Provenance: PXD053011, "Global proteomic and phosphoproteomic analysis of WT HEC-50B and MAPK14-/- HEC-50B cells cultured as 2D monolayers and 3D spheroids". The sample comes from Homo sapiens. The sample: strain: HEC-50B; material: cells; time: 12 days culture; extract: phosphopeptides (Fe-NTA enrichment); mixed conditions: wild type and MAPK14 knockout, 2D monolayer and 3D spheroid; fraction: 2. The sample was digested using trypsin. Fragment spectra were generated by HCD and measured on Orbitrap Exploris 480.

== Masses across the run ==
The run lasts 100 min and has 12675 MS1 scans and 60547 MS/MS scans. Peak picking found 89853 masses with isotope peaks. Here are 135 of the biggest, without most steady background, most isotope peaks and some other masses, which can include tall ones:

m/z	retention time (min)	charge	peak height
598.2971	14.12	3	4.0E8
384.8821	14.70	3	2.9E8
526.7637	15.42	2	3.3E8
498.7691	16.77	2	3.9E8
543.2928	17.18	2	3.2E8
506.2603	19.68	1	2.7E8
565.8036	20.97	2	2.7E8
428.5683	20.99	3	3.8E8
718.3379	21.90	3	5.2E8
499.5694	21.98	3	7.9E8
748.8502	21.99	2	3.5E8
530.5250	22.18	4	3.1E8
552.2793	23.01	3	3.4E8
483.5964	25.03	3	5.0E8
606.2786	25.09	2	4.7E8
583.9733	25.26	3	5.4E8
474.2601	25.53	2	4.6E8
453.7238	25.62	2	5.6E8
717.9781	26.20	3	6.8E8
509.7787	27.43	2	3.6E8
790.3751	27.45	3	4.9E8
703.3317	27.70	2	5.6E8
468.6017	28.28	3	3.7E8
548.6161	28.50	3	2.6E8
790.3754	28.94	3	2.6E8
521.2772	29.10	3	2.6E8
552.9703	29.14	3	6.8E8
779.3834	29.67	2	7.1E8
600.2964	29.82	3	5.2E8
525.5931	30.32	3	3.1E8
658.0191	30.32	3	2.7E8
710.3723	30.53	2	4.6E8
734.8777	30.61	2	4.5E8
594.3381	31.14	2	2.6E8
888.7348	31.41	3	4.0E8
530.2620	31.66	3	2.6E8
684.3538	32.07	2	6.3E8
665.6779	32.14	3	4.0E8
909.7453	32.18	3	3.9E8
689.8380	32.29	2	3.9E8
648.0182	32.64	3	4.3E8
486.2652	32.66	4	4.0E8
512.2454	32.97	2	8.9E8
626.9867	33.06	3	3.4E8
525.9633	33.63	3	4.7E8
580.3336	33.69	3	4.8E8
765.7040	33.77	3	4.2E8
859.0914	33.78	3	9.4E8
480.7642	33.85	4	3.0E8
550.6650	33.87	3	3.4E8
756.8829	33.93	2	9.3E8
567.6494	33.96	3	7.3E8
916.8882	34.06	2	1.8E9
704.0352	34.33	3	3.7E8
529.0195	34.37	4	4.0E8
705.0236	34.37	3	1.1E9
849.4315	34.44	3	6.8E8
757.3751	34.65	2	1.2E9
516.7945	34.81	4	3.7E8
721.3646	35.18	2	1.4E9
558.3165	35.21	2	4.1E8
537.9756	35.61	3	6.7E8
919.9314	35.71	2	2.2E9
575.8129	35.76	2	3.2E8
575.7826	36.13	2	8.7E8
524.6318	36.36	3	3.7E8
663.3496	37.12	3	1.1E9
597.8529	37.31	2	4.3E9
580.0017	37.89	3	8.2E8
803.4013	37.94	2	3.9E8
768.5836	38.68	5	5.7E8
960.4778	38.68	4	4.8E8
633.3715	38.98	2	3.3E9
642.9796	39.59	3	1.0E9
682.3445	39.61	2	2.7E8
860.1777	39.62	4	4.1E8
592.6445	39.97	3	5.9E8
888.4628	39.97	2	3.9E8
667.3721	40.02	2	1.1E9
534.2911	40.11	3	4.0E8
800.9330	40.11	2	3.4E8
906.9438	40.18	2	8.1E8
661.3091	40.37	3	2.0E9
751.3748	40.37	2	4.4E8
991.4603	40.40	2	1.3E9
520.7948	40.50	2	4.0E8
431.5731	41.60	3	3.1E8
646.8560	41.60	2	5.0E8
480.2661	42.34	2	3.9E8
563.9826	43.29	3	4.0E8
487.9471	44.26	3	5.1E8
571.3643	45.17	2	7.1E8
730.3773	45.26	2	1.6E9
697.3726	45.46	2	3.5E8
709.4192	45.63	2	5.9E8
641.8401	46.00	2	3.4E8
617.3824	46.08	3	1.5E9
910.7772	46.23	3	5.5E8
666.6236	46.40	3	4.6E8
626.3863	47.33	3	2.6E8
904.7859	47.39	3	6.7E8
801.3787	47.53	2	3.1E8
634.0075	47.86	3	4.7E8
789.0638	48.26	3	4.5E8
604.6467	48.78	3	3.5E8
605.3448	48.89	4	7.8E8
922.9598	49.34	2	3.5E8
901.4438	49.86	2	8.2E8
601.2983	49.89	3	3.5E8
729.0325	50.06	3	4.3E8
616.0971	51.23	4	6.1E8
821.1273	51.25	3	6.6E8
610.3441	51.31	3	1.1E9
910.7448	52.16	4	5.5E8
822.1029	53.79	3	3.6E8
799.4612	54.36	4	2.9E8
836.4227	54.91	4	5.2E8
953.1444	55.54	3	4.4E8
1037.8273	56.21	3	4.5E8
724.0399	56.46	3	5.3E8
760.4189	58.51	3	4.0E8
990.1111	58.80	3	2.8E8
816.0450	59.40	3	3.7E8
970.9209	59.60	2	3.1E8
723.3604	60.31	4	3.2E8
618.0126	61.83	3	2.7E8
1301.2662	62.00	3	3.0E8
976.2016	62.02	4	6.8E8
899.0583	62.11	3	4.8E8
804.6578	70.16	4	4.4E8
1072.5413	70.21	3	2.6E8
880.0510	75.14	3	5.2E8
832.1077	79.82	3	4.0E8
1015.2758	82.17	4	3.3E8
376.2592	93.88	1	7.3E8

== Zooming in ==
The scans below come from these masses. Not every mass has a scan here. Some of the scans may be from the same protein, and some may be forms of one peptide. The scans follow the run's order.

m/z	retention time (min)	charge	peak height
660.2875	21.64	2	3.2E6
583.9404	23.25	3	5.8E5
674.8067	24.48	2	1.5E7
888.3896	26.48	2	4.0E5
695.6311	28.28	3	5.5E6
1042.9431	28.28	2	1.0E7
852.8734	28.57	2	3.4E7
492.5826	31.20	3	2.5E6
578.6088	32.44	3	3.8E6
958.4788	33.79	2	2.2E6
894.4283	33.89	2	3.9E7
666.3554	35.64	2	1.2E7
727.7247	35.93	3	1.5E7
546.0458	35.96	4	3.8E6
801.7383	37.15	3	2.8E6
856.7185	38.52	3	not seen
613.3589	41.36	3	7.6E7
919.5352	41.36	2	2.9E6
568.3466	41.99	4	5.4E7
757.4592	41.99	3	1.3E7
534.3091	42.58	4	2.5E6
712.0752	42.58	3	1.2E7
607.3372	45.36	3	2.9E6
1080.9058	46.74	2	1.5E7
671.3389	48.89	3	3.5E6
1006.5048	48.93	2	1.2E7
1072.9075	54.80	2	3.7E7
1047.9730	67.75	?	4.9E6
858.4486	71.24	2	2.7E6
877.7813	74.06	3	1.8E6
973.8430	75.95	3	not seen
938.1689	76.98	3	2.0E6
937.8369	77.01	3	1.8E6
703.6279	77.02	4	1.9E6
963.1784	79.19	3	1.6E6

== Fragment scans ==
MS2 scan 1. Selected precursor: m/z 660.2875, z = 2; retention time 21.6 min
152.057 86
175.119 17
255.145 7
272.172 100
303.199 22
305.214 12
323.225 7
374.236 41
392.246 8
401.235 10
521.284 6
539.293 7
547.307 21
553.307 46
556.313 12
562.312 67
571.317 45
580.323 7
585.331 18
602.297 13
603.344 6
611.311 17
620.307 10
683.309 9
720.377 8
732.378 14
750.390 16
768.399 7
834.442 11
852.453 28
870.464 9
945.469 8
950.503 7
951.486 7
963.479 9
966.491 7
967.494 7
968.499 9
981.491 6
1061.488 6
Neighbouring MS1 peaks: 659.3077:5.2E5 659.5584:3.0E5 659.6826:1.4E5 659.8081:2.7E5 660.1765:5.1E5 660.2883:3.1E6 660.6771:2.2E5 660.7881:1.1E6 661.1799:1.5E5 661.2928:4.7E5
Candidate sequences:
1. [+304.2071]-S[+79.9663]PNPST[+79.9663]PR	0.80
2. [+304.2071]-S[+79.9663]PNPS[+79.9663]TPR	0.15
Source protein: Ribosomal L1 domain-containing protein 1 (RSL1D1, O76021)
Fragment matches, assuming the first: 175.119 = y1, 272.172 = y2, 683.309 = b3, 255.145 = y2-NH3, 539.293 = y5-H3PO4, 750.390 = y7-H3PO4, 585.331 = b3-H3PO4, 611.311 = precursor-H3PO4^2, 305.214 = intact tag

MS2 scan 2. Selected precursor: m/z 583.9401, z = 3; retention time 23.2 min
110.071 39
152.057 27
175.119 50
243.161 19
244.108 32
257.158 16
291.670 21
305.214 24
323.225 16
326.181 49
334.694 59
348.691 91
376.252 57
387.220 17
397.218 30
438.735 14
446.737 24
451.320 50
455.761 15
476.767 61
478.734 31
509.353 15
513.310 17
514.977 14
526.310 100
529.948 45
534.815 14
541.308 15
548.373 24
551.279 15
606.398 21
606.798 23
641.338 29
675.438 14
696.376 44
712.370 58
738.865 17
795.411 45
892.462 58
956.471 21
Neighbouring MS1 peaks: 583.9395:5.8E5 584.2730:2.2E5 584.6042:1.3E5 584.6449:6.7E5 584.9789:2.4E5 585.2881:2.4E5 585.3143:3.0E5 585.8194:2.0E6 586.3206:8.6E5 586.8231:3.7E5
Candidate sequences:
1. [+304.2071]-AHS[+79.9663]NPM[+15.9949]ADHTLR	0.99
Source protein: tRNA (guanine-N(7)-)-methyltransferase (METTL1, Q9UBP6)
Fragment matches: 175.119 = y1, 526.310 = y4, 641.338 = y5, 712.370 = y6, 956.471 = y8, 478.734 = y8^2, 376.252 = b1, 513.310 = b2, 257.158 = b2^2, 795.411 = y7-CH4SO, 892.462 = y8-CH4SO, 446.737 = y8-CH4SO^2, 291.670 = b3-H3PO4^2, 696.376 = b4-H3PO4, 348.691 = b4-H3PO4^2, 397.218 = b5-H3PO4^2, 551.279 = precursor-H3PO4^3, 110.071 = H immonium, 305.214 = intact tag

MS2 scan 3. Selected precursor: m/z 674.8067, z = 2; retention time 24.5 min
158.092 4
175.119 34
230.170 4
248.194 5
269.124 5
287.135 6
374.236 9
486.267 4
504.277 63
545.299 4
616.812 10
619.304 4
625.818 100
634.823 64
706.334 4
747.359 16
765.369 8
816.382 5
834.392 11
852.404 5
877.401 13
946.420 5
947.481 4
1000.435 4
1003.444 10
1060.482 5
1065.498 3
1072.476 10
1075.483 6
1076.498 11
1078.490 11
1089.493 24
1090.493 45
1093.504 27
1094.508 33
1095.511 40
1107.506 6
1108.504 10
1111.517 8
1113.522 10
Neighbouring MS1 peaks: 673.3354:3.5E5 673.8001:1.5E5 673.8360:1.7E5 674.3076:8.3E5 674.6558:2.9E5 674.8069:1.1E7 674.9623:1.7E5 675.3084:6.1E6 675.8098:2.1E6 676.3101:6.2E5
Candidate sequences:
1. [+304.2071]-S[+79.9663]GNSDSIER	0.99
Source protein: Aprataxin (APTX, Q7Z2E3)
Fragment matches: 175.119 = y1, 504.277 = y4, 619.304 = y5, 706.334 = y6, 877.401 = y8, 158.092 = y1-NH3, 287.135 = y2-NH3, 486.267 = y4-H2O, 545.299 = b3-H3PO4, 747.359 = b5-H3PO4, 834.392 = b6-H3PO4, 947.481 = b7-H3PO4, 625.818 = precursor-H3PO4^2

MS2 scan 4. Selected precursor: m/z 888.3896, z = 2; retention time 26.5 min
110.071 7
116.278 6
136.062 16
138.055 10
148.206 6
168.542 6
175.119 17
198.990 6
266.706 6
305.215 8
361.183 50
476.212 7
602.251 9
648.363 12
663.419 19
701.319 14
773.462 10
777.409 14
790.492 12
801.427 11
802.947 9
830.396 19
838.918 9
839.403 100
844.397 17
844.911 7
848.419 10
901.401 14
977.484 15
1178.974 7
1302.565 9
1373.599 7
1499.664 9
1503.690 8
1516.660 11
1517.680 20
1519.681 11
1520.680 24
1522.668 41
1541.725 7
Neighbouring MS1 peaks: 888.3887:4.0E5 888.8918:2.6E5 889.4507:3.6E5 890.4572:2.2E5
Candidate sequences:
1. [+304.2071]-AGSQEAEVGS[+79.9663]DGER	0.99
Source protein: F-box only protein 10 (FBXO10, Q9UK96)
Fragment matches: 175.119 = y1, 361.183 = y3, 476.212 = y4, 648.363 = b4, 777.409 = b5, 977.484 = b7, 602.251 = y6-H3PO4, 701.319 = y7-H3PO4, 901.401 = y9-H3PO4, 1302.565 = y13-H3PO4, 1503.690 = b13-H3PO4, 839.403 = precursor-H3PO4^2, 305.215 = intact tag

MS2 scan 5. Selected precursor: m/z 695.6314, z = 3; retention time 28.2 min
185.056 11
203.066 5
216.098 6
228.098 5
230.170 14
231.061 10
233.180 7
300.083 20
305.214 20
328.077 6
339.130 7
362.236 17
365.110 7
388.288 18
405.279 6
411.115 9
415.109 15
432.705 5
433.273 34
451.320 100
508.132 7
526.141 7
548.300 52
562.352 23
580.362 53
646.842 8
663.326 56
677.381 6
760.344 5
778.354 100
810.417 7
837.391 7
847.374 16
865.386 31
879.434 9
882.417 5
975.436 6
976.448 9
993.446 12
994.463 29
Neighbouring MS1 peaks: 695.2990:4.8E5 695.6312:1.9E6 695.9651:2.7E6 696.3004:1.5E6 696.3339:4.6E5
Candidate sequences:
1. [+304.2071]-GADDDSQDS[+79.9663]DDEK[+304.2071]	0.99
Source protein: Prostaglandin E synthase 3 (PTGES3, Q15185)
Fragment matches: 451.320 = y1, 580.362 = y2, 810.417 = y4, 362.236 = b1, 433.273 = b2, 548.300 = b3, 663.326 = b4, 778.354 = b5, 865.386 = b6, 993.446 = b7, 562.352 = y2-H2O, 677.381 = y3-H2O, 879.434 = y5-H3PO4, 994.463 = y6-H3PO4, 760.344 = b5-H2O, 847.374 = b6-H2O, 975.436 = b7-H2O, 405.279 = a2, 837.391 = a6, 185.056 = DS-H2O internal, 203.066 = DS internal, 216.098 = SQ internal, 231.061 = DD internal, 305.214 = intact tag

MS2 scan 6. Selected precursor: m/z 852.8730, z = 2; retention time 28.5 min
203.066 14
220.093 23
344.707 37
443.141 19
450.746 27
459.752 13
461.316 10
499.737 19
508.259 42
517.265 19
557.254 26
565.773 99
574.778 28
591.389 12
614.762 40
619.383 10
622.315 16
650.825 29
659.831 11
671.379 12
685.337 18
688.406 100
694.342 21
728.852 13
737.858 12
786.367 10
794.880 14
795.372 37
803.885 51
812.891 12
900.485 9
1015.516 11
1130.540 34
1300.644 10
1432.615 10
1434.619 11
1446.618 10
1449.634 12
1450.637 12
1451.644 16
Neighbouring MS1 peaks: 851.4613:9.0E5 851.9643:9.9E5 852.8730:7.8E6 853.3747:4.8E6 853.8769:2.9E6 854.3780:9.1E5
Candidate sequences:
1. [+304.2071]-RSAS[+79.9663]PDDDLGSSN	0.99
Source protein: Small acidic protein (SMAP, O00193)
Fragment matches: 220.093 = y2, 461.316 = b1, 619.383 = b3, 499.737 = b6^2, 614.762 = b8^2, 203.066 = y2-NH3, 688.406 = b4-H3PO4, 900.485 = b6-H3PO4, 450.746 = b6-H3PO4^2, 1015.516 = b7-H3PO4, 508.259 = b7-H3PO4^2, 1130.540 = b8-H3PO4, 565.773 = b8-H3PO4^2, 622.315 = b9-H3PO4^2, 1300.644 = b10-H3PO4, 650.825 = b10-H3PO4^2, 694.342 = b11-H3PO4^2, 737.858 = b12-H3PO4^2, 591.389 = a3, 803.885 = precursor-H3PO4^2, 443.141 = PDDD internal

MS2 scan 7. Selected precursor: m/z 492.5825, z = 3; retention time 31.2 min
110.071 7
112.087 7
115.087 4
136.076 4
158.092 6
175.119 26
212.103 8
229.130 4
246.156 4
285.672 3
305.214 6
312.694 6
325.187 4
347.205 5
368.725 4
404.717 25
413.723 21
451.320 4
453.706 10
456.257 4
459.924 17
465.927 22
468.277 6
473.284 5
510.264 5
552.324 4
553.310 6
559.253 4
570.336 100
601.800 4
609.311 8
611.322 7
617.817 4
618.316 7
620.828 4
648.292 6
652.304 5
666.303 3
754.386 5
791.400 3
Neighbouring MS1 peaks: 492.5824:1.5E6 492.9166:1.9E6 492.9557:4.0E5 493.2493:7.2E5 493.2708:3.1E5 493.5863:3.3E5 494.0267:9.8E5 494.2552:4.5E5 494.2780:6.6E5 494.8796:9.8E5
Candidate sequences:
1. [+304.2071]-YRS[+79.9663]DPNLAR	0.99
Source protein: Regulating synaptic membrane exocytosis protein 2 (RIMS2, Q9UQ26) (or a close relative)
Fragment matches: 175.119 = y1, 246.156 = y2, 473.284 = y4, 570.336 = y5, 285.672 = y5^2, 468.277 = b1, 312.694 = b2^2, 453.706 = b4^2, 559.253 = b6^2, 158.092 = y1-NH3, 229.130 = y2-NH3, 456.257 = y4-NH3, 553.310 = y5-NH3, 754.386 = y7-H3PO4, 347.205 = b3-H3PO4^2, 404.717 = b4-H3PO4^2, 510.264 = b6-H3PO4^2, 459.924 = precursor-H3PO4^3, 212.103 = PN internal, 325.187 = PNL internal, 112.087 = R-NH3 immonium, 136.076 = Y immonium, 305.214 = intact tag

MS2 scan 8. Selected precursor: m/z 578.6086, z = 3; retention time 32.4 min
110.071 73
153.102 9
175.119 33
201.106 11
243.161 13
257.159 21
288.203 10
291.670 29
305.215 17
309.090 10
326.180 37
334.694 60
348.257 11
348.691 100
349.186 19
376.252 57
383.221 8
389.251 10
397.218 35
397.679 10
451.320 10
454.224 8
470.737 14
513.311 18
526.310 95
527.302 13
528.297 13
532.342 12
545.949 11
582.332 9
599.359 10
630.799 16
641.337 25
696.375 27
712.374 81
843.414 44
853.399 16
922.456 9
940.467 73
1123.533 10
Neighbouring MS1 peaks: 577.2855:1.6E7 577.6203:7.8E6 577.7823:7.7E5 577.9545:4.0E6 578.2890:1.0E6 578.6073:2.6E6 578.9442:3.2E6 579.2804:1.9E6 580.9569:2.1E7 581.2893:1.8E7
Relative to scan 2, this peptide measures about 15.99 Da lighter. The peaks in common include scan 2's b1, b2, b2^2, y1, y4, y5 and y6. Shifted by that mass, divided by the ion's charge: scan 2's y8 to 940.467, y8^2 to 470.737.
Candidate sequences:
1. [+304.2071]-AHS[+79.9663]NPMADHTLR	0.99
Source protein: tRNA (guanine-N(7)-)-methyltransferase (METTL1, Q9UBP6)
Fragment matches: 175.119 = y1, 288.203 = y2, 389.251 = y3, 526.310 = y4, 641.337 = y5, 712.374 = y6, 843.414 = y7, 940.467 = y8, 470.737 = y8^2, 376.252 = b1, 513.311 = b2, 257.159 = b2^2, 397.679 = b4^2, 922.456 = y8-H2O, 1123.533 = y10-H3PO4, 630.799 = y11-H3PO4^2, 582.332 = b3-H3PO4, 291.670 = b3-H3PO4^2, 696.375 = b4-H3PO4, 348.691 = b4-H3PO4^2, 397.218 = b5-H3PO4^2, 348.257 = a1, 545.949 = precursor-H3PO4^3, 110.071 = H immonium, 305.215 = intact tag

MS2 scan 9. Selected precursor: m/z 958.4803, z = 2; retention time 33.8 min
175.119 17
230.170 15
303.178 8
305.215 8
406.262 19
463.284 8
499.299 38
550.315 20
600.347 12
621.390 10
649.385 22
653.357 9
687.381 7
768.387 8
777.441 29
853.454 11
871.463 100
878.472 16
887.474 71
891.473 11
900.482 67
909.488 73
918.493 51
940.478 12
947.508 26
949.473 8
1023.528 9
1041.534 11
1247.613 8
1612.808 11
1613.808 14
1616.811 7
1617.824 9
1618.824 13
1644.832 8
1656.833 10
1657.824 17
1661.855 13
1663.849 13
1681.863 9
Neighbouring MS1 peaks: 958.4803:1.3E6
Candidate sequences:
1. [+304.2071]-TGSVQTS[+79.9663]PSSTPVAGR	0.95
Source protein: Regulating synaptic membrane exocytosis protein 2 (RIMS2, Q9UQ26)
Fragment matches: 175.119 = y1, 303.178 = y3, 499.299 = y5, 600.347 = y6, 687.381 = y7, 871.463 = y9, 406.262 = b1, 463.284 = b2, 550.315 = b3, 649.385 = b4, 777.441 = b5, 853.454 = y9-H2O, 940.478 = y10-H3PO4, 1041.534 = y11-H3PO4, 947.508 = b7-H3PO4, 621.390 = a4, 909.488 = precursor-H3PO4^2, 949.473 = precursor-H2O^2, 305.215 = intact tag

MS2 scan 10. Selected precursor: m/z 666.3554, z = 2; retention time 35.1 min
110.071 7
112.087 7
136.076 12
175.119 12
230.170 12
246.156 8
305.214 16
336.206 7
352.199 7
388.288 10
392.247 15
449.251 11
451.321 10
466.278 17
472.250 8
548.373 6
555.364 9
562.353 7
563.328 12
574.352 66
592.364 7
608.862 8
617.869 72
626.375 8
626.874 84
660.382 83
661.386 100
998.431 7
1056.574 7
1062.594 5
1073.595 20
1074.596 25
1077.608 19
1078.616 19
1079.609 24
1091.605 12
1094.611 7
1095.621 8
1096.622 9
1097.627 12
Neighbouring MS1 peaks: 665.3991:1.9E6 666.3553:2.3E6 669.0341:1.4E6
Candidate sequences:
1. [+304.2071]-SVT[+79.9663]PPPPPR	0.98
Source protein: Serine/threonine-protein kinase LATS1 (LATS1, O95835)
Fragment matches: 175.119 = y1, 466.278 = y4, 563.328 = y5, 660.382 = y6, 392.247 = b1, 352.199 = y3-NH3, 449.251 = y4-NH3, 574.352 = b3-H3PO4, 112.087 = R-NH3 immonium, 305.214 = intact tag

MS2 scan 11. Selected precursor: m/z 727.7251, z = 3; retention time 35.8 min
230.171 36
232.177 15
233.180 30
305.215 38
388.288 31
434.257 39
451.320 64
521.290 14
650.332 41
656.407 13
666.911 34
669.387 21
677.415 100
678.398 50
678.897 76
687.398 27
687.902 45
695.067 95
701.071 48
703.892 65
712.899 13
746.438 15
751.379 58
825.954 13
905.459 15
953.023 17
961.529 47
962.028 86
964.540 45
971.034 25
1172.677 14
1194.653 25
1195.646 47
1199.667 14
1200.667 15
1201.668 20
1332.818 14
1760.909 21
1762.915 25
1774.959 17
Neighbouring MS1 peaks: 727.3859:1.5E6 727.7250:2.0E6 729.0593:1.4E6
Candidate sequences:
1. [+304.2071]-ESETPGK[+304.2071]S[+79.9663]PEK[+304.2071]	0.99
Source protein: Ribosomal L1 domain-containing protein 1 (RSL1D1, O76021)
Fragment matches: 451.320 = y1, 677.415 = y3, 434.257 = b1, 521.290 = b2, 650.332 = b3, 751.379 = b4, 905.459 = b6, 669.387 = b7^2, 746.438 = y4-H3PO4, 1332.818 = y7-H3PO4, 666.911 = y7-H3PO4^2, 703.892 = b8-H3PO4^2, 695.067 = precursor-H3PO4^3, 305.215 = intact tag

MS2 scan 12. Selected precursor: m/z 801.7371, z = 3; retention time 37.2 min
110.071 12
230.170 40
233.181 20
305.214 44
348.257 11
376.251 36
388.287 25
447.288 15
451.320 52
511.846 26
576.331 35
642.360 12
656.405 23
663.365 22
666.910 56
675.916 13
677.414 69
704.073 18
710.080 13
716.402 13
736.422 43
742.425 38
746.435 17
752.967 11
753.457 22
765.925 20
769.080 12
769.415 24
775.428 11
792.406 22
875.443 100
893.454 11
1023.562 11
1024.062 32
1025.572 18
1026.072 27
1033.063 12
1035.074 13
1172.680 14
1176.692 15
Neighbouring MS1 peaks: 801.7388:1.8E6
Candidate sequences:
1. [+304.2071]-AAESET[+79.9663]PGK[+304.2071]S[+79.9663]PEK[+304.2071]	0.99
Source protein: Ribosomal L1 domain-containing protein 1 (RSL1D1, O76021)
Fragment matches: 451.320 = y1, 677.414 = y3, 376.251 = b1, 447.288 = b2, 576.331 = b3, 663.365 = b4, 792.406 = b5, 746.435 = y4-H3PO4, 666.910 = y7-H3PO4^2, 875.443 = b6-H3PO4, 348.257 = a1, 769.080 = precursor-H3PO4^3, 305.214 = intact tag, 769.415 = precursor-H3PO4^3 13C

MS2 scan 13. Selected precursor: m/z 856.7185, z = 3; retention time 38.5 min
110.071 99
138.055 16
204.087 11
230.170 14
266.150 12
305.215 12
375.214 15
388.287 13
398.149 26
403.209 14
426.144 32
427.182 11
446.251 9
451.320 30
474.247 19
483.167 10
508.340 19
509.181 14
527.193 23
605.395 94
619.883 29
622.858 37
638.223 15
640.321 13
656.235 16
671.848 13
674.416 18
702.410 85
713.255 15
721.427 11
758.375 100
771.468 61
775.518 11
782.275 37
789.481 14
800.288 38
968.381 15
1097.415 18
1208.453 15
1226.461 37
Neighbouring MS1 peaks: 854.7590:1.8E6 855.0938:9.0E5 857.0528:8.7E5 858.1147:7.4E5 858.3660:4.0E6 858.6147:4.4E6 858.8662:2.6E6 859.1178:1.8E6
Candidate sequences:
1. [+42.0106]-MDHTEGSPAEEPPAHAPS[+79.9663]PGK[+304.2071]	0.99
Source protein: Recombining binding protein suppressor of hairless (RBPJ, Q06330)
Fragment matches: 451.320 = y1, 508.340 = y2, 605.395 = y3, 671.848 = y10^2, 426.144 = b3, 527.193 = b4, 656.235 = b5, 713.255 = b6, 800.288 = b7, 968.381 = b9, 1097.415 = b10, 1226.461 = b11, 674.416 = y4-H3PO4, 771.468 = y5-H3PO4, 622.858 = y10-H3PO4^2, 509.181 = b4-H2O, 638.223 = b5-H2O, 782.275 = b7-H2O, 1208.453 = b11-H2O, 398.149 = a3, 266.150 = PPA internal, 403.209 = PPAH internal, 427.182 = PAEE internal, 474.247 = PPAHA internal, 110.071 = H immonium, 305.215 = intact tag

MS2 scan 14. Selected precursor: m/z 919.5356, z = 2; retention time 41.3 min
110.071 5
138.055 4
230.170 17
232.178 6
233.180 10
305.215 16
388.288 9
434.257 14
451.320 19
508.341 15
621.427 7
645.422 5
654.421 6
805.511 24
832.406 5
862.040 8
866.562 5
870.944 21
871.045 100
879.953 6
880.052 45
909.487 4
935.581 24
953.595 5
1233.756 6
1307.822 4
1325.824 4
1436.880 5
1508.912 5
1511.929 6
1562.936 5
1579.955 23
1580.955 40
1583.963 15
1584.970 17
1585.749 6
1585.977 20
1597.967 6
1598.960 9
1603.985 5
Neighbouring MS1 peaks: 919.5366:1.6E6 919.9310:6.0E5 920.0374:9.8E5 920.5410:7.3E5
Candidate sequences:
1. [+304.2071]-EK[+304.2071]S[+79.9663]PSLGK[+304.2071]	0.95
Source protein: Ribosomal L1 domain-containing protein 1 (RSL1D1, O76021)
Fragment matches: 451.320 = y1, 508.341 = y2, 621.427 = y3, 805.511 = y5, 434.257 = b1, 866.562 = b2, 935.581 = b3-H3PO4, 305.215 = intact tag

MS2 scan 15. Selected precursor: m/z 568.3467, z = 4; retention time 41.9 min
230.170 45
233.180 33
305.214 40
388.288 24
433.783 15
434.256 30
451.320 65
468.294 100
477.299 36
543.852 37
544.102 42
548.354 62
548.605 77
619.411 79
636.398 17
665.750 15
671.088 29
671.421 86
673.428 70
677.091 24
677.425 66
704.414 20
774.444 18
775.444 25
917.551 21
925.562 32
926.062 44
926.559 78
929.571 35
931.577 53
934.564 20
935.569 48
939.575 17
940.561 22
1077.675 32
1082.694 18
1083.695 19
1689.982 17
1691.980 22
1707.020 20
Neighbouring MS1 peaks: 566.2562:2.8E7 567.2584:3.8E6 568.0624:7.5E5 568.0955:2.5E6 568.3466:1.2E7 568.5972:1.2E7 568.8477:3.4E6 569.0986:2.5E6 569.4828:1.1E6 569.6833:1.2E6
Candidate sequences:
1. [+304.2071]-EK[+304.2071]S[+79.9663]PSLGK[+304.2071]K[+304.2071]	0.98
Source protein: Ribosomal L1 domain-containing protein 1 (RSL1D1, O76021)
Fragment matches: 451.320 = y1, 619.411 = y6^2, 434.256 = b1, 433.783 = b2^2, 935.569 = b3-H3PO4, 468.294 = b3-H3PO4^2, 543.852 = precursor-H3PO4^4, 305.214 = intact tag, 544.102 = precursor-H3PO4^4 13C

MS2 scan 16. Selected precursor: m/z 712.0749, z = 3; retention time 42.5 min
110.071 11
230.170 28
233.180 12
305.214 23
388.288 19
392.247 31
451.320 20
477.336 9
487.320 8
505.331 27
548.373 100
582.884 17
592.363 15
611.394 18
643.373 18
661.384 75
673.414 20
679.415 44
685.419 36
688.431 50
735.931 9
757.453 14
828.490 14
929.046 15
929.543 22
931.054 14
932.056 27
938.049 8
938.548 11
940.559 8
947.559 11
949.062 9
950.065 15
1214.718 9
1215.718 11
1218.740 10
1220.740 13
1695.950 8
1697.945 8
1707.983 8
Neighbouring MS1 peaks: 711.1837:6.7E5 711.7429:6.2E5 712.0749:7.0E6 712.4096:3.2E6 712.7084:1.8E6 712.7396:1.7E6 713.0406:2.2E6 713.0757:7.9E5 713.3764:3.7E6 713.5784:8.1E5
Candidate sequences:
1. [+304.2071]-SLSS[+79.9663]PGGPSK[+304.2071]PK[+304.2071]	0.99
Source protein: Tether containing UBX domain for GLUT4 (ASPSCR1, Q9BZE9)
Fragment matches: 451.320 = y1, 548.373 = y2, 582.884 = y5^2, 611.394 = y6^2, 688.431 = y8^2, 392.247 = b1, 505.331 = b2, 592.363 = b3, 487.320 = b2-H2O, 661.384 = b4-H3PO4, 477.336 = a2, 679.415 = precursor-H3PO4^3, 828.490 = PGGPSK[+304.2071] internal, 305.214 = intact tag

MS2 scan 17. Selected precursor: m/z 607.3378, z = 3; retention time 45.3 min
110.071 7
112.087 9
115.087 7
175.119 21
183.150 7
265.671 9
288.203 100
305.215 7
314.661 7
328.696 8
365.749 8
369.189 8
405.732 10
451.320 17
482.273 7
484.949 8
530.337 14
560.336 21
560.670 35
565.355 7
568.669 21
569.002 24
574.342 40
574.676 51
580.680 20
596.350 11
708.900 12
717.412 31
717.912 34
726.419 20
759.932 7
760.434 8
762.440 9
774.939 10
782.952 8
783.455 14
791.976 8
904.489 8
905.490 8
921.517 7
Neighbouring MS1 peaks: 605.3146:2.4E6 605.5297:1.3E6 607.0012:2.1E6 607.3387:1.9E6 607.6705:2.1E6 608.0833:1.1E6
Candidate sequences:
1. [+304.2071]-RS[+79.9663]PLPIDRPDLR as its M+1 isotope	0.70
Source protein: Regulating synaptic membrane exocytosis protein 2 (RIMS2, Q9UQ26), if the peptide is right
Fragment matches: 175.119 = y1, 288.203 = y2, 328.696 = y5^2, 596.350 = y10^2, 314.661 = b2^2, 482.273 = y4-H2O, 530.337 = b2-H3PO4, 265.671 = b2-H3PO4^2, 717.412 = b10-H3PO4^2, 574.342 = precursor-H3PO4^3, 369.189 = DRP internal, 112.087 = R-NH3 immonium, 305.215 = intact tag, 574.676 = precursor-H3PO4^3 13C, 717.912 = b10-H3PO4^2 13C

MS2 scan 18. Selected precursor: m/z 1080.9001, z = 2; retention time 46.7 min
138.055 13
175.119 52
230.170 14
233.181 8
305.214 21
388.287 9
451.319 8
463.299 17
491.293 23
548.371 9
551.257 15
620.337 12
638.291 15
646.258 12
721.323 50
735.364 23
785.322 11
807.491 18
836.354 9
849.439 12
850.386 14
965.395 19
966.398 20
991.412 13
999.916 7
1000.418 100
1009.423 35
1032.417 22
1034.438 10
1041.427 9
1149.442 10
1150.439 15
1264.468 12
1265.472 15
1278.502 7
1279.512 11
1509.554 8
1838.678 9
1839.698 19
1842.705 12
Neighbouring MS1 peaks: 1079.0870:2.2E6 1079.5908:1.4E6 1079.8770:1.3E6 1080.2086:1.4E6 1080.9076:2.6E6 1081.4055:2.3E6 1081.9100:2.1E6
Candidate sequences:
1. [+304.2071]-WEDDS[+79.9663]DEDM[+15.9949]SNFDR	0.99
Source protein: Prostaglandin E synthase 3 (PTGES3, Q15185)
Fragment matches: 175.119 = y1, 551.257 = y4, 638.291 = y5, 785.322 = y6, 491.293 = b1, 620.337 = b2, 735.364 = b3, 850.386 = b4, 721.323 = y6-CH4SO, 836.354 = y7-CH4SO, 965.395 = y8-CH4SO, 1034.438 = b6-H3PO4, 1278.502 = b8-H3PO4, 463.299 = a1, 305.214 = intact tag, 966.398 = y8-CH4SO 13C, 1279.512 = b8-H3PO4 13C

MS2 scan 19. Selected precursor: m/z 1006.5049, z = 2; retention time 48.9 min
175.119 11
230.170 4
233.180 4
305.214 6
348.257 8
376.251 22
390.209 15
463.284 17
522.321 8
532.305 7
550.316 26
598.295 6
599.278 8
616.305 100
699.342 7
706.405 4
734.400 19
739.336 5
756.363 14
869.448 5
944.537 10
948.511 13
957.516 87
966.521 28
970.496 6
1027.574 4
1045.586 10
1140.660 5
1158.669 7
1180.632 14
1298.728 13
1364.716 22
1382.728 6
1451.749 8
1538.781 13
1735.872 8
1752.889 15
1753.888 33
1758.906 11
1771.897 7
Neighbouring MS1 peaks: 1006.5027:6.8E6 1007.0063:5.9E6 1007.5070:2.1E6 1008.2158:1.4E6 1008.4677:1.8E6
Candidate sequences:
1. [+304.2071]-ASSPSPLTIGT[+79.9663]PESQR	0.99
Source protein: mRNA-decapping enzyme 1A (DCP1A, Q9NPI6)
Fragment matches: 175.119 = y1, 390.209 = y3, 616.305 = y5, 376.251 = b1, 463.284 = b2, 550.316 = b3, 734.400 = b5, 944.537 = b7, 1045.586 = b8, 1158.669 = b9, 598.295 = y5-H2O, 599.278 = y5-NH3, 699.342 = y6-H3PO4, 756.363 = y7-H3PO4, 869.448 = y8-H3PO4, 970.496 = y9-H3PO4, 1180.632 = y11-H3PO4, 1364.716 = y13-H3PO4, 1451.749 = y14-H3PO4, 1538.781 = y15-H3PO4, 532.305 = b3-H2O, 1027.574 = b8-H2O, 1140.660 = b9-H2O, 1298.728 = b11-H3PO4, 348.257 = a1, 522.321 = a3, 706.405 = a5, 957.516 = precursor-H3PO4^2, 305.214 = intact tag

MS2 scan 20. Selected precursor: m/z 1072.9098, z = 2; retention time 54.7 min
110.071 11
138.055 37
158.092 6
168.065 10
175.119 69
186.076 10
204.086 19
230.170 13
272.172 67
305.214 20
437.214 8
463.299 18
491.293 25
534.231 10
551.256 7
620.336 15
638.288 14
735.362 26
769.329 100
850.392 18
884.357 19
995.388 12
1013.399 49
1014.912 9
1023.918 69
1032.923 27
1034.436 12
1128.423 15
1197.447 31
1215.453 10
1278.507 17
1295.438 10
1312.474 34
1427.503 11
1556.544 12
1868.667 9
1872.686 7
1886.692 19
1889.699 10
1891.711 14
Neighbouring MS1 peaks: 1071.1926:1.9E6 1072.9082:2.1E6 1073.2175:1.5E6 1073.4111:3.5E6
Compared with scan 18, the neutral mass is about 15.98 Da lighter. Recurring here: that scan's b1, b2, b3, b4, y1, y4 and y5. Shifted by that mass: that scan's y6 to 769.329.
Candidate sequences:
1. [+304.2071]-WEDDS[+79.9663]DEDMSNFDR	0.99
Source protein: Prostaglandin E synthase 3 (PTGES3, Q15185)
Fragment matches: 175.119 = y1, 437.214 = y3, 551.256 = y4, 638.288 = y5, 769.329 = y6, 884.357 = y7, 1013.399 = y8, 1128.423 = y9, 491.293 = b1, 620.336 = b2, 735.362 = b3, 850.392 = b4, 158.092 = y1-NH3, 534.231 = y4-NH3, 995.388 = y8-H2O, 1197.447 = y10-H3PO4, 1312.474 = y11-H3PO4, 1427.503 = y12-H3PO4, 1556.544 = y13-H3PO4, 1034.436 = b6-H3PO4, 1278.507 = b8-H3PO4, 463.299 = a1, 1023.918 = precursor-H3PO4^2, 305.214 = intact tag

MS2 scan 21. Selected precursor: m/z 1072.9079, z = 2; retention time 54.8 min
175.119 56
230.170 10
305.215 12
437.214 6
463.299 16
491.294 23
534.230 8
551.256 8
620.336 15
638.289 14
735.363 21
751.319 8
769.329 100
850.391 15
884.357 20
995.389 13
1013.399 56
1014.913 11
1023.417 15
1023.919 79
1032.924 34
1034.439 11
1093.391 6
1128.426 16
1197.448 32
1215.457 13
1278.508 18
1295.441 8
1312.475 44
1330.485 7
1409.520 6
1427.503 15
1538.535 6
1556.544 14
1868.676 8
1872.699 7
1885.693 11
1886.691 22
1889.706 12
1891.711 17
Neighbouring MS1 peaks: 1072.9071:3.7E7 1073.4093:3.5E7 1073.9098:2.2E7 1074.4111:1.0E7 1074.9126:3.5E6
Same precursor as scan 20 and at about the same time. Shared peaks include scan 20's y1, y3, y4, y5, y6, y7, y8 and y9.
Candidate sequences:
1. [+304.2071]-WEDDS[+79.9663]DEDMSNFDR	0.99
Source protein: Prostaglandin E synthase 3 (PTGES3, Q15185)
Fragment matches: 175.119 = y1, 437.214 = y3, 551.256 = y4, 638.289 = y5, 769.329 = y6, 884.357 = y7, 1013.399 = y8, 1128.426 = y9, 491.294 = b1, 620.336 = b2, 735.363 = b3, 850.391 = b4, 534.230 = y4-NH3, 751.319 = y6-H2O, 995.389 = y8-H2O, 1197.448 = y10-H3PO4, 1312.475 = y11-H3PO4, 1427.503 = y12-H3PO4, 1556.544 = y13-H3PO4, 1034.439 = b6-H3PO4, 1278.508 = b8-H3PO4, 463.299 = a1, 1023.919 = precursor-H3PO4^2, 305.215 = intact tag

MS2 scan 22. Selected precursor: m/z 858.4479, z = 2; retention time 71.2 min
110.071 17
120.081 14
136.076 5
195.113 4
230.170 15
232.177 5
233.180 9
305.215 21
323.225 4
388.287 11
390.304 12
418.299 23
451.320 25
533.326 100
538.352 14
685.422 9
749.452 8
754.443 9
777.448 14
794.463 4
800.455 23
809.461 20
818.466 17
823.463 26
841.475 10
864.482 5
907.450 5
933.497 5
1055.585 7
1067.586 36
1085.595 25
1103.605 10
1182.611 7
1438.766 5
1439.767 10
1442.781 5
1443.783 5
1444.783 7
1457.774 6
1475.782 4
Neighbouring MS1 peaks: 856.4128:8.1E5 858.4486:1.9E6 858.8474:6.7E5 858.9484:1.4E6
Candidate sequences:
1. [+304.2071]-LDPFSS[+79.9663]FSK[+304.2071]	0.98
Source protein: Protein CASP (CUX1, Q13948)
Fragment matches: 451.320 = y1, 538.352 = y2, 685.422 = y3, 418.299 = b1, 533.326 = b2, 777.448 = b4, 864.482 = b5, 754.443 = y4-H3PO4, 841.475 = y5-H3PO4, 1085.595 = y7-H3PO4, 933.497 = b6-H3PO4, 390.304 = a1, 749.452 = a4, 809.461 = precursor-H3PO4^2, 120.081 = F immonium, 305.215 = intact tag

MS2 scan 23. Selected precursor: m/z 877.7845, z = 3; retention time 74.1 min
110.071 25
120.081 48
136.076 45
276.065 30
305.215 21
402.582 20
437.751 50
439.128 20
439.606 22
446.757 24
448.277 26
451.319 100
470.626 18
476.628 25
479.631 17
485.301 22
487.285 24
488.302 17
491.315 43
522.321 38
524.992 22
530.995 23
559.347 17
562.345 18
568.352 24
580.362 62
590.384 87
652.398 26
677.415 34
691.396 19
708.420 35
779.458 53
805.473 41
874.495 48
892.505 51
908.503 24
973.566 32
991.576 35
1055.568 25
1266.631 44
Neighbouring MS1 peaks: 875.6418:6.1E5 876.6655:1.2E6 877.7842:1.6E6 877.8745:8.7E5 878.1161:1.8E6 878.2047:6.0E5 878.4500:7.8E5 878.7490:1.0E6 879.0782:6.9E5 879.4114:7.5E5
Candidate sequences:
1. [+304.2071]-SVVSQSVC[+57.0215]DYFFEAQEK[+304.2071]	0.99
Source protein: AP-3 complex subunit mu-1 (AP3M1, Q9Y2T2)
Fragment matches: 451.319 = y1, 580.362 = y2, 708.420 = y3, 779.458 = y4, 908.503 = y5, 1055.568 = y6, 491.315 = b2, 590.384 = b3, 677.415 = b4, 805.473 = b5, 892.505 = b6, 991.576 = b7, 1266.631 = b9, 691.396 = y3-NH3, 874.495 = b6-H2O, 973.566 = b7-H2O, 276.065 = C[+57.0215]D internal, 439.128 = C[+57.0215]DY internal, 120.081 = F immonium, 136.076 = Y immonium, 305.215 = intact tag

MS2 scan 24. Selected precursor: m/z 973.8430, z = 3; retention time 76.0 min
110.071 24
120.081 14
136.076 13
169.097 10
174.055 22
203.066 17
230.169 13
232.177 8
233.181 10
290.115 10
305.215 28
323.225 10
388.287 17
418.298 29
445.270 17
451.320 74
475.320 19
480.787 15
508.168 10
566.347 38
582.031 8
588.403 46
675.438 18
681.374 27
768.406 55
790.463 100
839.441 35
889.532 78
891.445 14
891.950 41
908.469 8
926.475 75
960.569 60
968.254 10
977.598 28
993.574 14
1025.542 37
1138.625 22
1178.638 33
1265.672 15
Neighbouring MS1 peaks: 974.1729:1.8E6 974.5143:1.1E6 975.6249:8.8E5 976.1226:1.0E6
Candidate sequences:
1. [+304.2071]-LGISDVAW[+31.9898]SSDSNLLVSASDDK[+304.2071]	0.90
Source protein: WD repeat-containing protein 5 (WDR5, P61964)
Fragment matches: 451.320 = y1, 566.347 = y2, 681.374 = y3, 768.406 = y4, 839.441 = y5, 926.475 = y6, 1025.542 = y7, 1138.625 = y8, 418.298 = b1, 475.320 = b2, 588.403 = b3, 675.438 = b4, 790.463 = b5, 889.532 = b6, 960.569 = b7, 1178.638 = b8, 1265.672 = b9, 908.469 = y6-H2O, 203.066 = SD internal, 290.115 = AW[+31.9898] internal, 508.168 = W[+31.9898]SSD internal, 305.215 = intact tag

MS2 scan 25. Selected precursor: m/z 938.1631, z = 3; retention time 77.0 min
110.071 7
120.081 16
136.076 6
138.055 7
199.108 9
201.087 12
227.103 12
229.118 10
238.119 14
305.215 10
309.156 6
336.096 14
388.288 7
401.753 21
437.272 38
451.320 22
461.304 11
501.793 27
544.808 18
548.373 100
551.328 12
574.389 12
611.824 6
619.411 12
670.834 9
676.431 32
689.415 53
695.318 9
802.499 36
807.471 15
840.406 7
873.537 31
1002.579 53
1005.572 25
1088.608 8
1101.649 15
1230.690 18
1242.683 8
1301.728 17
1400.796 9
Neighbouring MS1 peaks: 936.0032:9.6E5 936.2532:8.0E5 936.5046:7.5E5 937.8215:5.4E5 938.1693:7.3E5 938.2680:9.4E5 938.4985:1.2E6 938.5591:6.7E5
Candidate sequences:
1. [+304.2071]-GVIDLAEVEAVAPGT[+79.9663]PTMGAPK[+304.2071] as its M+1 isotope	0.98
Source protein: Myotubularin-related protein 5 (SBF1, O95248)
Fragment matches: 451.320 = y1, 548.373 = y2, 619.411 = y3, 676.431 = y4, 807.471 = y5, 1005.572 = y7, 670.834 = y10^2, 461.304 = b2, 574.389 = b3, 689.415 = b4, 802.499 = b5, 873.537 = b6, 1002.579 = b7, 1101.649 = b8, 1230.690 = b9, 1301.728 = b10, 1400.796 = b11, 1088.608 = y8-H3PO4, 544.808 = y8-H3PO4^2, 1242.683 = y10-H3PO4, 199.108 = PT internal, 201.087 = AE internal, 229.118 = ID internal, 336.096 = PGT[+79.9663] internal, 305.215 = intact tag

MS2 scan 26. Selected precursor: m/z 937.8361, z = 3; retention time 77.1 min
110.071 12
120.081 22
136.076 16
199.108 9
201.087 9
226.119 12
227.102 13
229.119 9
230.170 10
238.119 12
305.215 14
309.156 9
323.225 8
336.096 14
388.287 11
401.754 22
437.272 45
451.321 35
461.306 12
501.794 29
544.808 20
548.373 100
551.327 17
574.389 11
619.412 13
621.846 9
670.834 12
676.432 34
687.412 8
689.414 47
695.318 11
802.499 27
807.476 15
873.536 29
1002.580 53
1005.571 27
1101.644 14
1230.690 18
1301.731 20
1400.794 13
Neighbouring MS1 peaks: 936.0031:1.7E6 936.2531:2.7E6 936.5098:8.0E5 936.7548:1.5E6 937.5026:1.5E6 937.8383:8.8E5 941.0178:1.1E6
Candidate sequences:
1. [+304.2071]-GVIDLAEVEAVAPGT[+79.9663]PTMGAPK[+304.2071]	0.98
Source protein: Myotubularin-related protein 5 (SBF1, O95248)
Fragment matches: 451.321 = y1, 548.373 = y2, 619.412 = y3, 676.432 = y4, 807.476 = y5, 1005.571 = y7, 670.834 = y10^2, 461.306 = b2, 574.389 = b3, 689.414 = b4, 802.499 = b5, 873.536 = b6, 1002.580 = b7, 1101.644 = b8, 1230.690 = b9, 1301.731 = b10, 1400.794 = b11, 544.808 = y8-H3PO4^2, 621.846 = y10-H3PO4^2, 199.108 = PT internal, 201.087 = AE internal, 226.119 = APG internal, 229.119 = ID internal, 336.096 = PGT[+79.9663] internal, 305.215 = intact tag

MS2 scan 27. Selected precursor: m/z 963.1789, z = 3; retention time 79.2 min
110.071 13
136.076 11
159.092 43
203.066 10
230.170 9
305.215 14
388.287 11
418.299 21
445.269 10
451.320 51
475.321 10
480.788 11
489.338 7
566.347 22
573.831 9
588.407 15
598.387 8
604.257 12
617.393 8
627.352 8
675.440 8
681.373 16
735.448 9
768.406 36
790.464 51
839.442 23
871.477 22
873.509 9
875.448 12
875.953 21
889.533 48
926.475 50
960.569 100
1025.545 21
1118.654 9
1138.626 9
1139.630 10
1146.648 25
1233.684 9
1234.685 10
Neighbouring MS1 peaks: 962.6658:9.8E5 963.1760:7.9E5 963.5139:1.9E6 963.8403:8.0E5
Compared with scan 24, this peptide measures about 31.99 Da lighter. Shared peaks include scan 24's y1, y2, y3, y4, y5, y6, y7 and y8. Shifted by that mass: scan 24's b8 to 1146.648, b9 to 1233.684.
Candidate sequences:
1. [+304.2071]-LGISDVAWSSDSNLLVSASDDK[+304.2071]	0.99
Source protein: WD repeat-containing protein 5 (WDR5, P61964)
Fragment matches: 451.320 = y1, 566.347 = y2, 681.373 = y3, 768.406 = y4, 839.442 = y5, 926.475 = y6, 1025.545 = y7, 1138.626 = y8, 418.299 = b1, 475.321 = b2, 588.407 = b3, 675.440 = b4, 790.464 = b5, 889.533 = b6, 960.569 = b7, 1146.648 = b8, 1233.684 = b9, 1234.685 = y9-NH3, 1118.654 = a8, 203.066 = SD internal, 159.092 = W immonium, 305.215 = intact tag, 1139.630 = y8 13C

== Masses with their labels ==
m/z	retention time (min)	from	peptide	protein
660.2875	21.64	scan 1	[+304.2071]-S[+79.9663]PNPST[+79.9663]PR (site uncertain)	RSL1D1
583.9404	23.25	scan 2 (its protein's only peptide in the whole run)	[+304.2071]-AHS[+79.9663]NPM[+15.9949]ADHTLR	METTL1 (rests on one peptide)
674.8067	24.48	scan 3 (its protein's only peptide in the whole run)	[+304.2071]-S[+79.9663]GNSDSIER	APTX (rests on one peptide)
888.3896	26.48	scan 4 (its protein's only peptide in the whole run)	[+304.2071]-AGSQEAEVGS[+79.9663]DGER	FBXO10 (rests on one peptide)
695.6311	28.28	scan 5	[+304.2071]-GADDDSQDS[+79.9663]DDEK[+304.2071]	PTGES3
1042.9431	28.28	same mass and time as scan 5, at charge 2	[+304.2071]-GADDDSQDS[+79.9663]DDEK[+304.2071]	PTGES3
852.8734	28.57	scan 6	[+304.2071]-RSAS[+79.9663]PDDDLGSSN	SMAP
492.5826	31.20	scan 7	[+304.2071]-YRS[+79.9663]DPNLAR	RIMS2 (or a close relative)
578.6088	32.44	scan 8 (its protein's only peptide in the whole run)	[+304.2071]-AHS[+79.9663]NPMADHTLR	METTL1 (rests on one peptide)
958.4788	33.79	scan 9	[+304.2071]-TGSVQTS[+79.9663]PSSTPVAGR	RIMS2
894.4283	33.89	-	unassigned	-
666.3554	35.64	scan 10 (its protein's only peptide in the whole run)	[+304.2071]-SVT[+79.9663]PPPPPR	LATS1 (rests on one peptide)
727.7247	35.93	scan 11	[+304.2071]-ESETPGK[+304.2071]S[+79.9663]PEK[+304.2071]	RSL1D1
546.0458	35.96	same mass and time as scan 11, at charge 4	[+304.2071]-ESETPGK[+304.2071]S[+79.9663]PEK[+304.2071]	RSL1D1
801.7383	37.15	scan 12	[+304.2071]-AAESET[+79.9663]PGK[+304.2071]S[+79.9663]PEK[+304.2071]	RSL1D1
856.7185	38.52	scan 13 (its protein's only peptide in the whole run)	[+42.0106]-MDHTEGSPAEEPPAHAPS[+79.9663]PGK[+304.2071]	RBPJ (rests on one peptide)
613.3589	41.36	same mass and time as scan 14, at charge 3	[+304.2071]-EK[+304.2071]S[+79.9663]PSLGK[+304.2071]	RSL1D1
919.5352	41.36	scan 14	[+304.2071]-EK[+304.2071]S[+79.9663]PSLGK[+304.2071]	RSL1D1
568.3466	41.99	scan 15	[+304.2071]-EK[+304.2071]S[+79.9663]PSLGK[+304.2071]K[+304.2071]	RSL1D1
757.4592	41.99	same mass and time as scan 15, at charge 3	[+304.2071]-EK[+304.2071]S[+79.9663]PSLGK[+304.2071]K[+304.2071]	RSL1D1
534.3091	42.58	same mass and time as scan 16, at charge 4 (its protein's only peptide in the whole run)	[+304.2071]-SLSS[+79.9663]PGGPSK[+304.2071]PK[+304.2071]	ASPSCR1 (rests on one peptide)
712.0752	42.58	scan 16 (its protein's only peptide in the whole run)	[+304.2071]-SLSS[+79.9663]PGGPSK[+304.2071]PK[+304.2071]	ASPSCR1 (rests on one peptide)
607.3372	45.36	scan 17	[+304.2071]-RS[+79.9663]PLPIDRPDLR as its M+1 isotope (uncertain)	RIMS2, if the peptide is right
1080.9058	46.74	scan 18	[+304.2071]-WEDDS[+79.9663]DEDM[+15.9949]SNFDR	PTGES3
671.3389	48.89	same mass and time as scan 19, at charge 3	[+304.2071]-ASSPSPLTIGT[+79.9663]PESQR	DCP1A
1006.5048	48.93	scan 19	[+304.2071]-ASSPSPLTIGT[+79.9663]PESQR	DCP1A
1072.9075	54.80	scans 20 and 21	[+304.2071]-WEDDS[+79.9663]DEDMSNFDR	PTGES3
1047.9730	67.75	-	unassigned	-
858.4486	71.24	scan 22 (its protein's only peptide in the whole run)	[+304.2071]-LDPFSS[+79.9663]FSK[+304.2071]	CUX1 (rests on one peptide)
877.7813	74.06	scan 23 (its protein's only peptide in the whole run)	[+304.2071]-SVVSQSVC[+57.0215]DYFFEAQEK[+304.2071]	AP3M1 (rests on one peptide)
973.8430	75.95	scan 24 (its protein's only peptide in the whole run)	[+304.2071]-LGISDVAW[+31.9898]SSDSNLLVSASDDK[+304.2071]	WDR5 (rests on one peptide)
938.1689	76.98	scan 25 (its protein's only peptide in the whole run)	[+304.2071]-GVIDLAEVEAVAPGT[+79.9663]PTMGAPK[+304.2071] as its M+1 isotope	SBF1 (rests on one peptide)
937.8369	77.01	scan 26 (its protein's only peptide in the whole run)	[+304.2071]-GVIDLAEVEAVAPGT[+79.9663]PTMGAPK[+304.2071]	SBF1 (rests on one peptide)
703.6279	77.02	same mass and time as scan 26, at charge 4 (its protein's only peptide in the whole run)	[+304.2071]-GVIDLAEVEAVAPGT[+79.9663]PTMGAPK[+304.2071]	SBF1 (rests on one peptide)
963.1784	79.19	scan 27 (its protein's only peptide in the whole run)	[+304.2071]-LGISDVAWSSDSNLLVSASDDK[+304.2071]	WDR5 (rests on one peptide)

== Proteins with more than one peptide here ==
- Scans 1, 11, 12, 14 and 15: 5 peptides of Ribosomal L1 domain-containing protein 1 (RSL1D1, O76021). These scans cover residues 396-403, 418-430 and 441-449 of its 490 residues.
- Scans 5, 18, 20 and 21: 2 peptides of Prostaglandin E synthase 3 (PTGES3, Q15185). These scans cover residues 109-122 and 143-155 of its 160 residues.
- Scans 7 and 9: 2 peptides of Regulating synaptic membrane exocytosis protein 2 (RIMS2, Q9UQ26). These scans cover residues 364-372 and 1142-1157 of its 1411 residues. 1 of the peptides could also come from a close relative. Scan 17 may belong here too.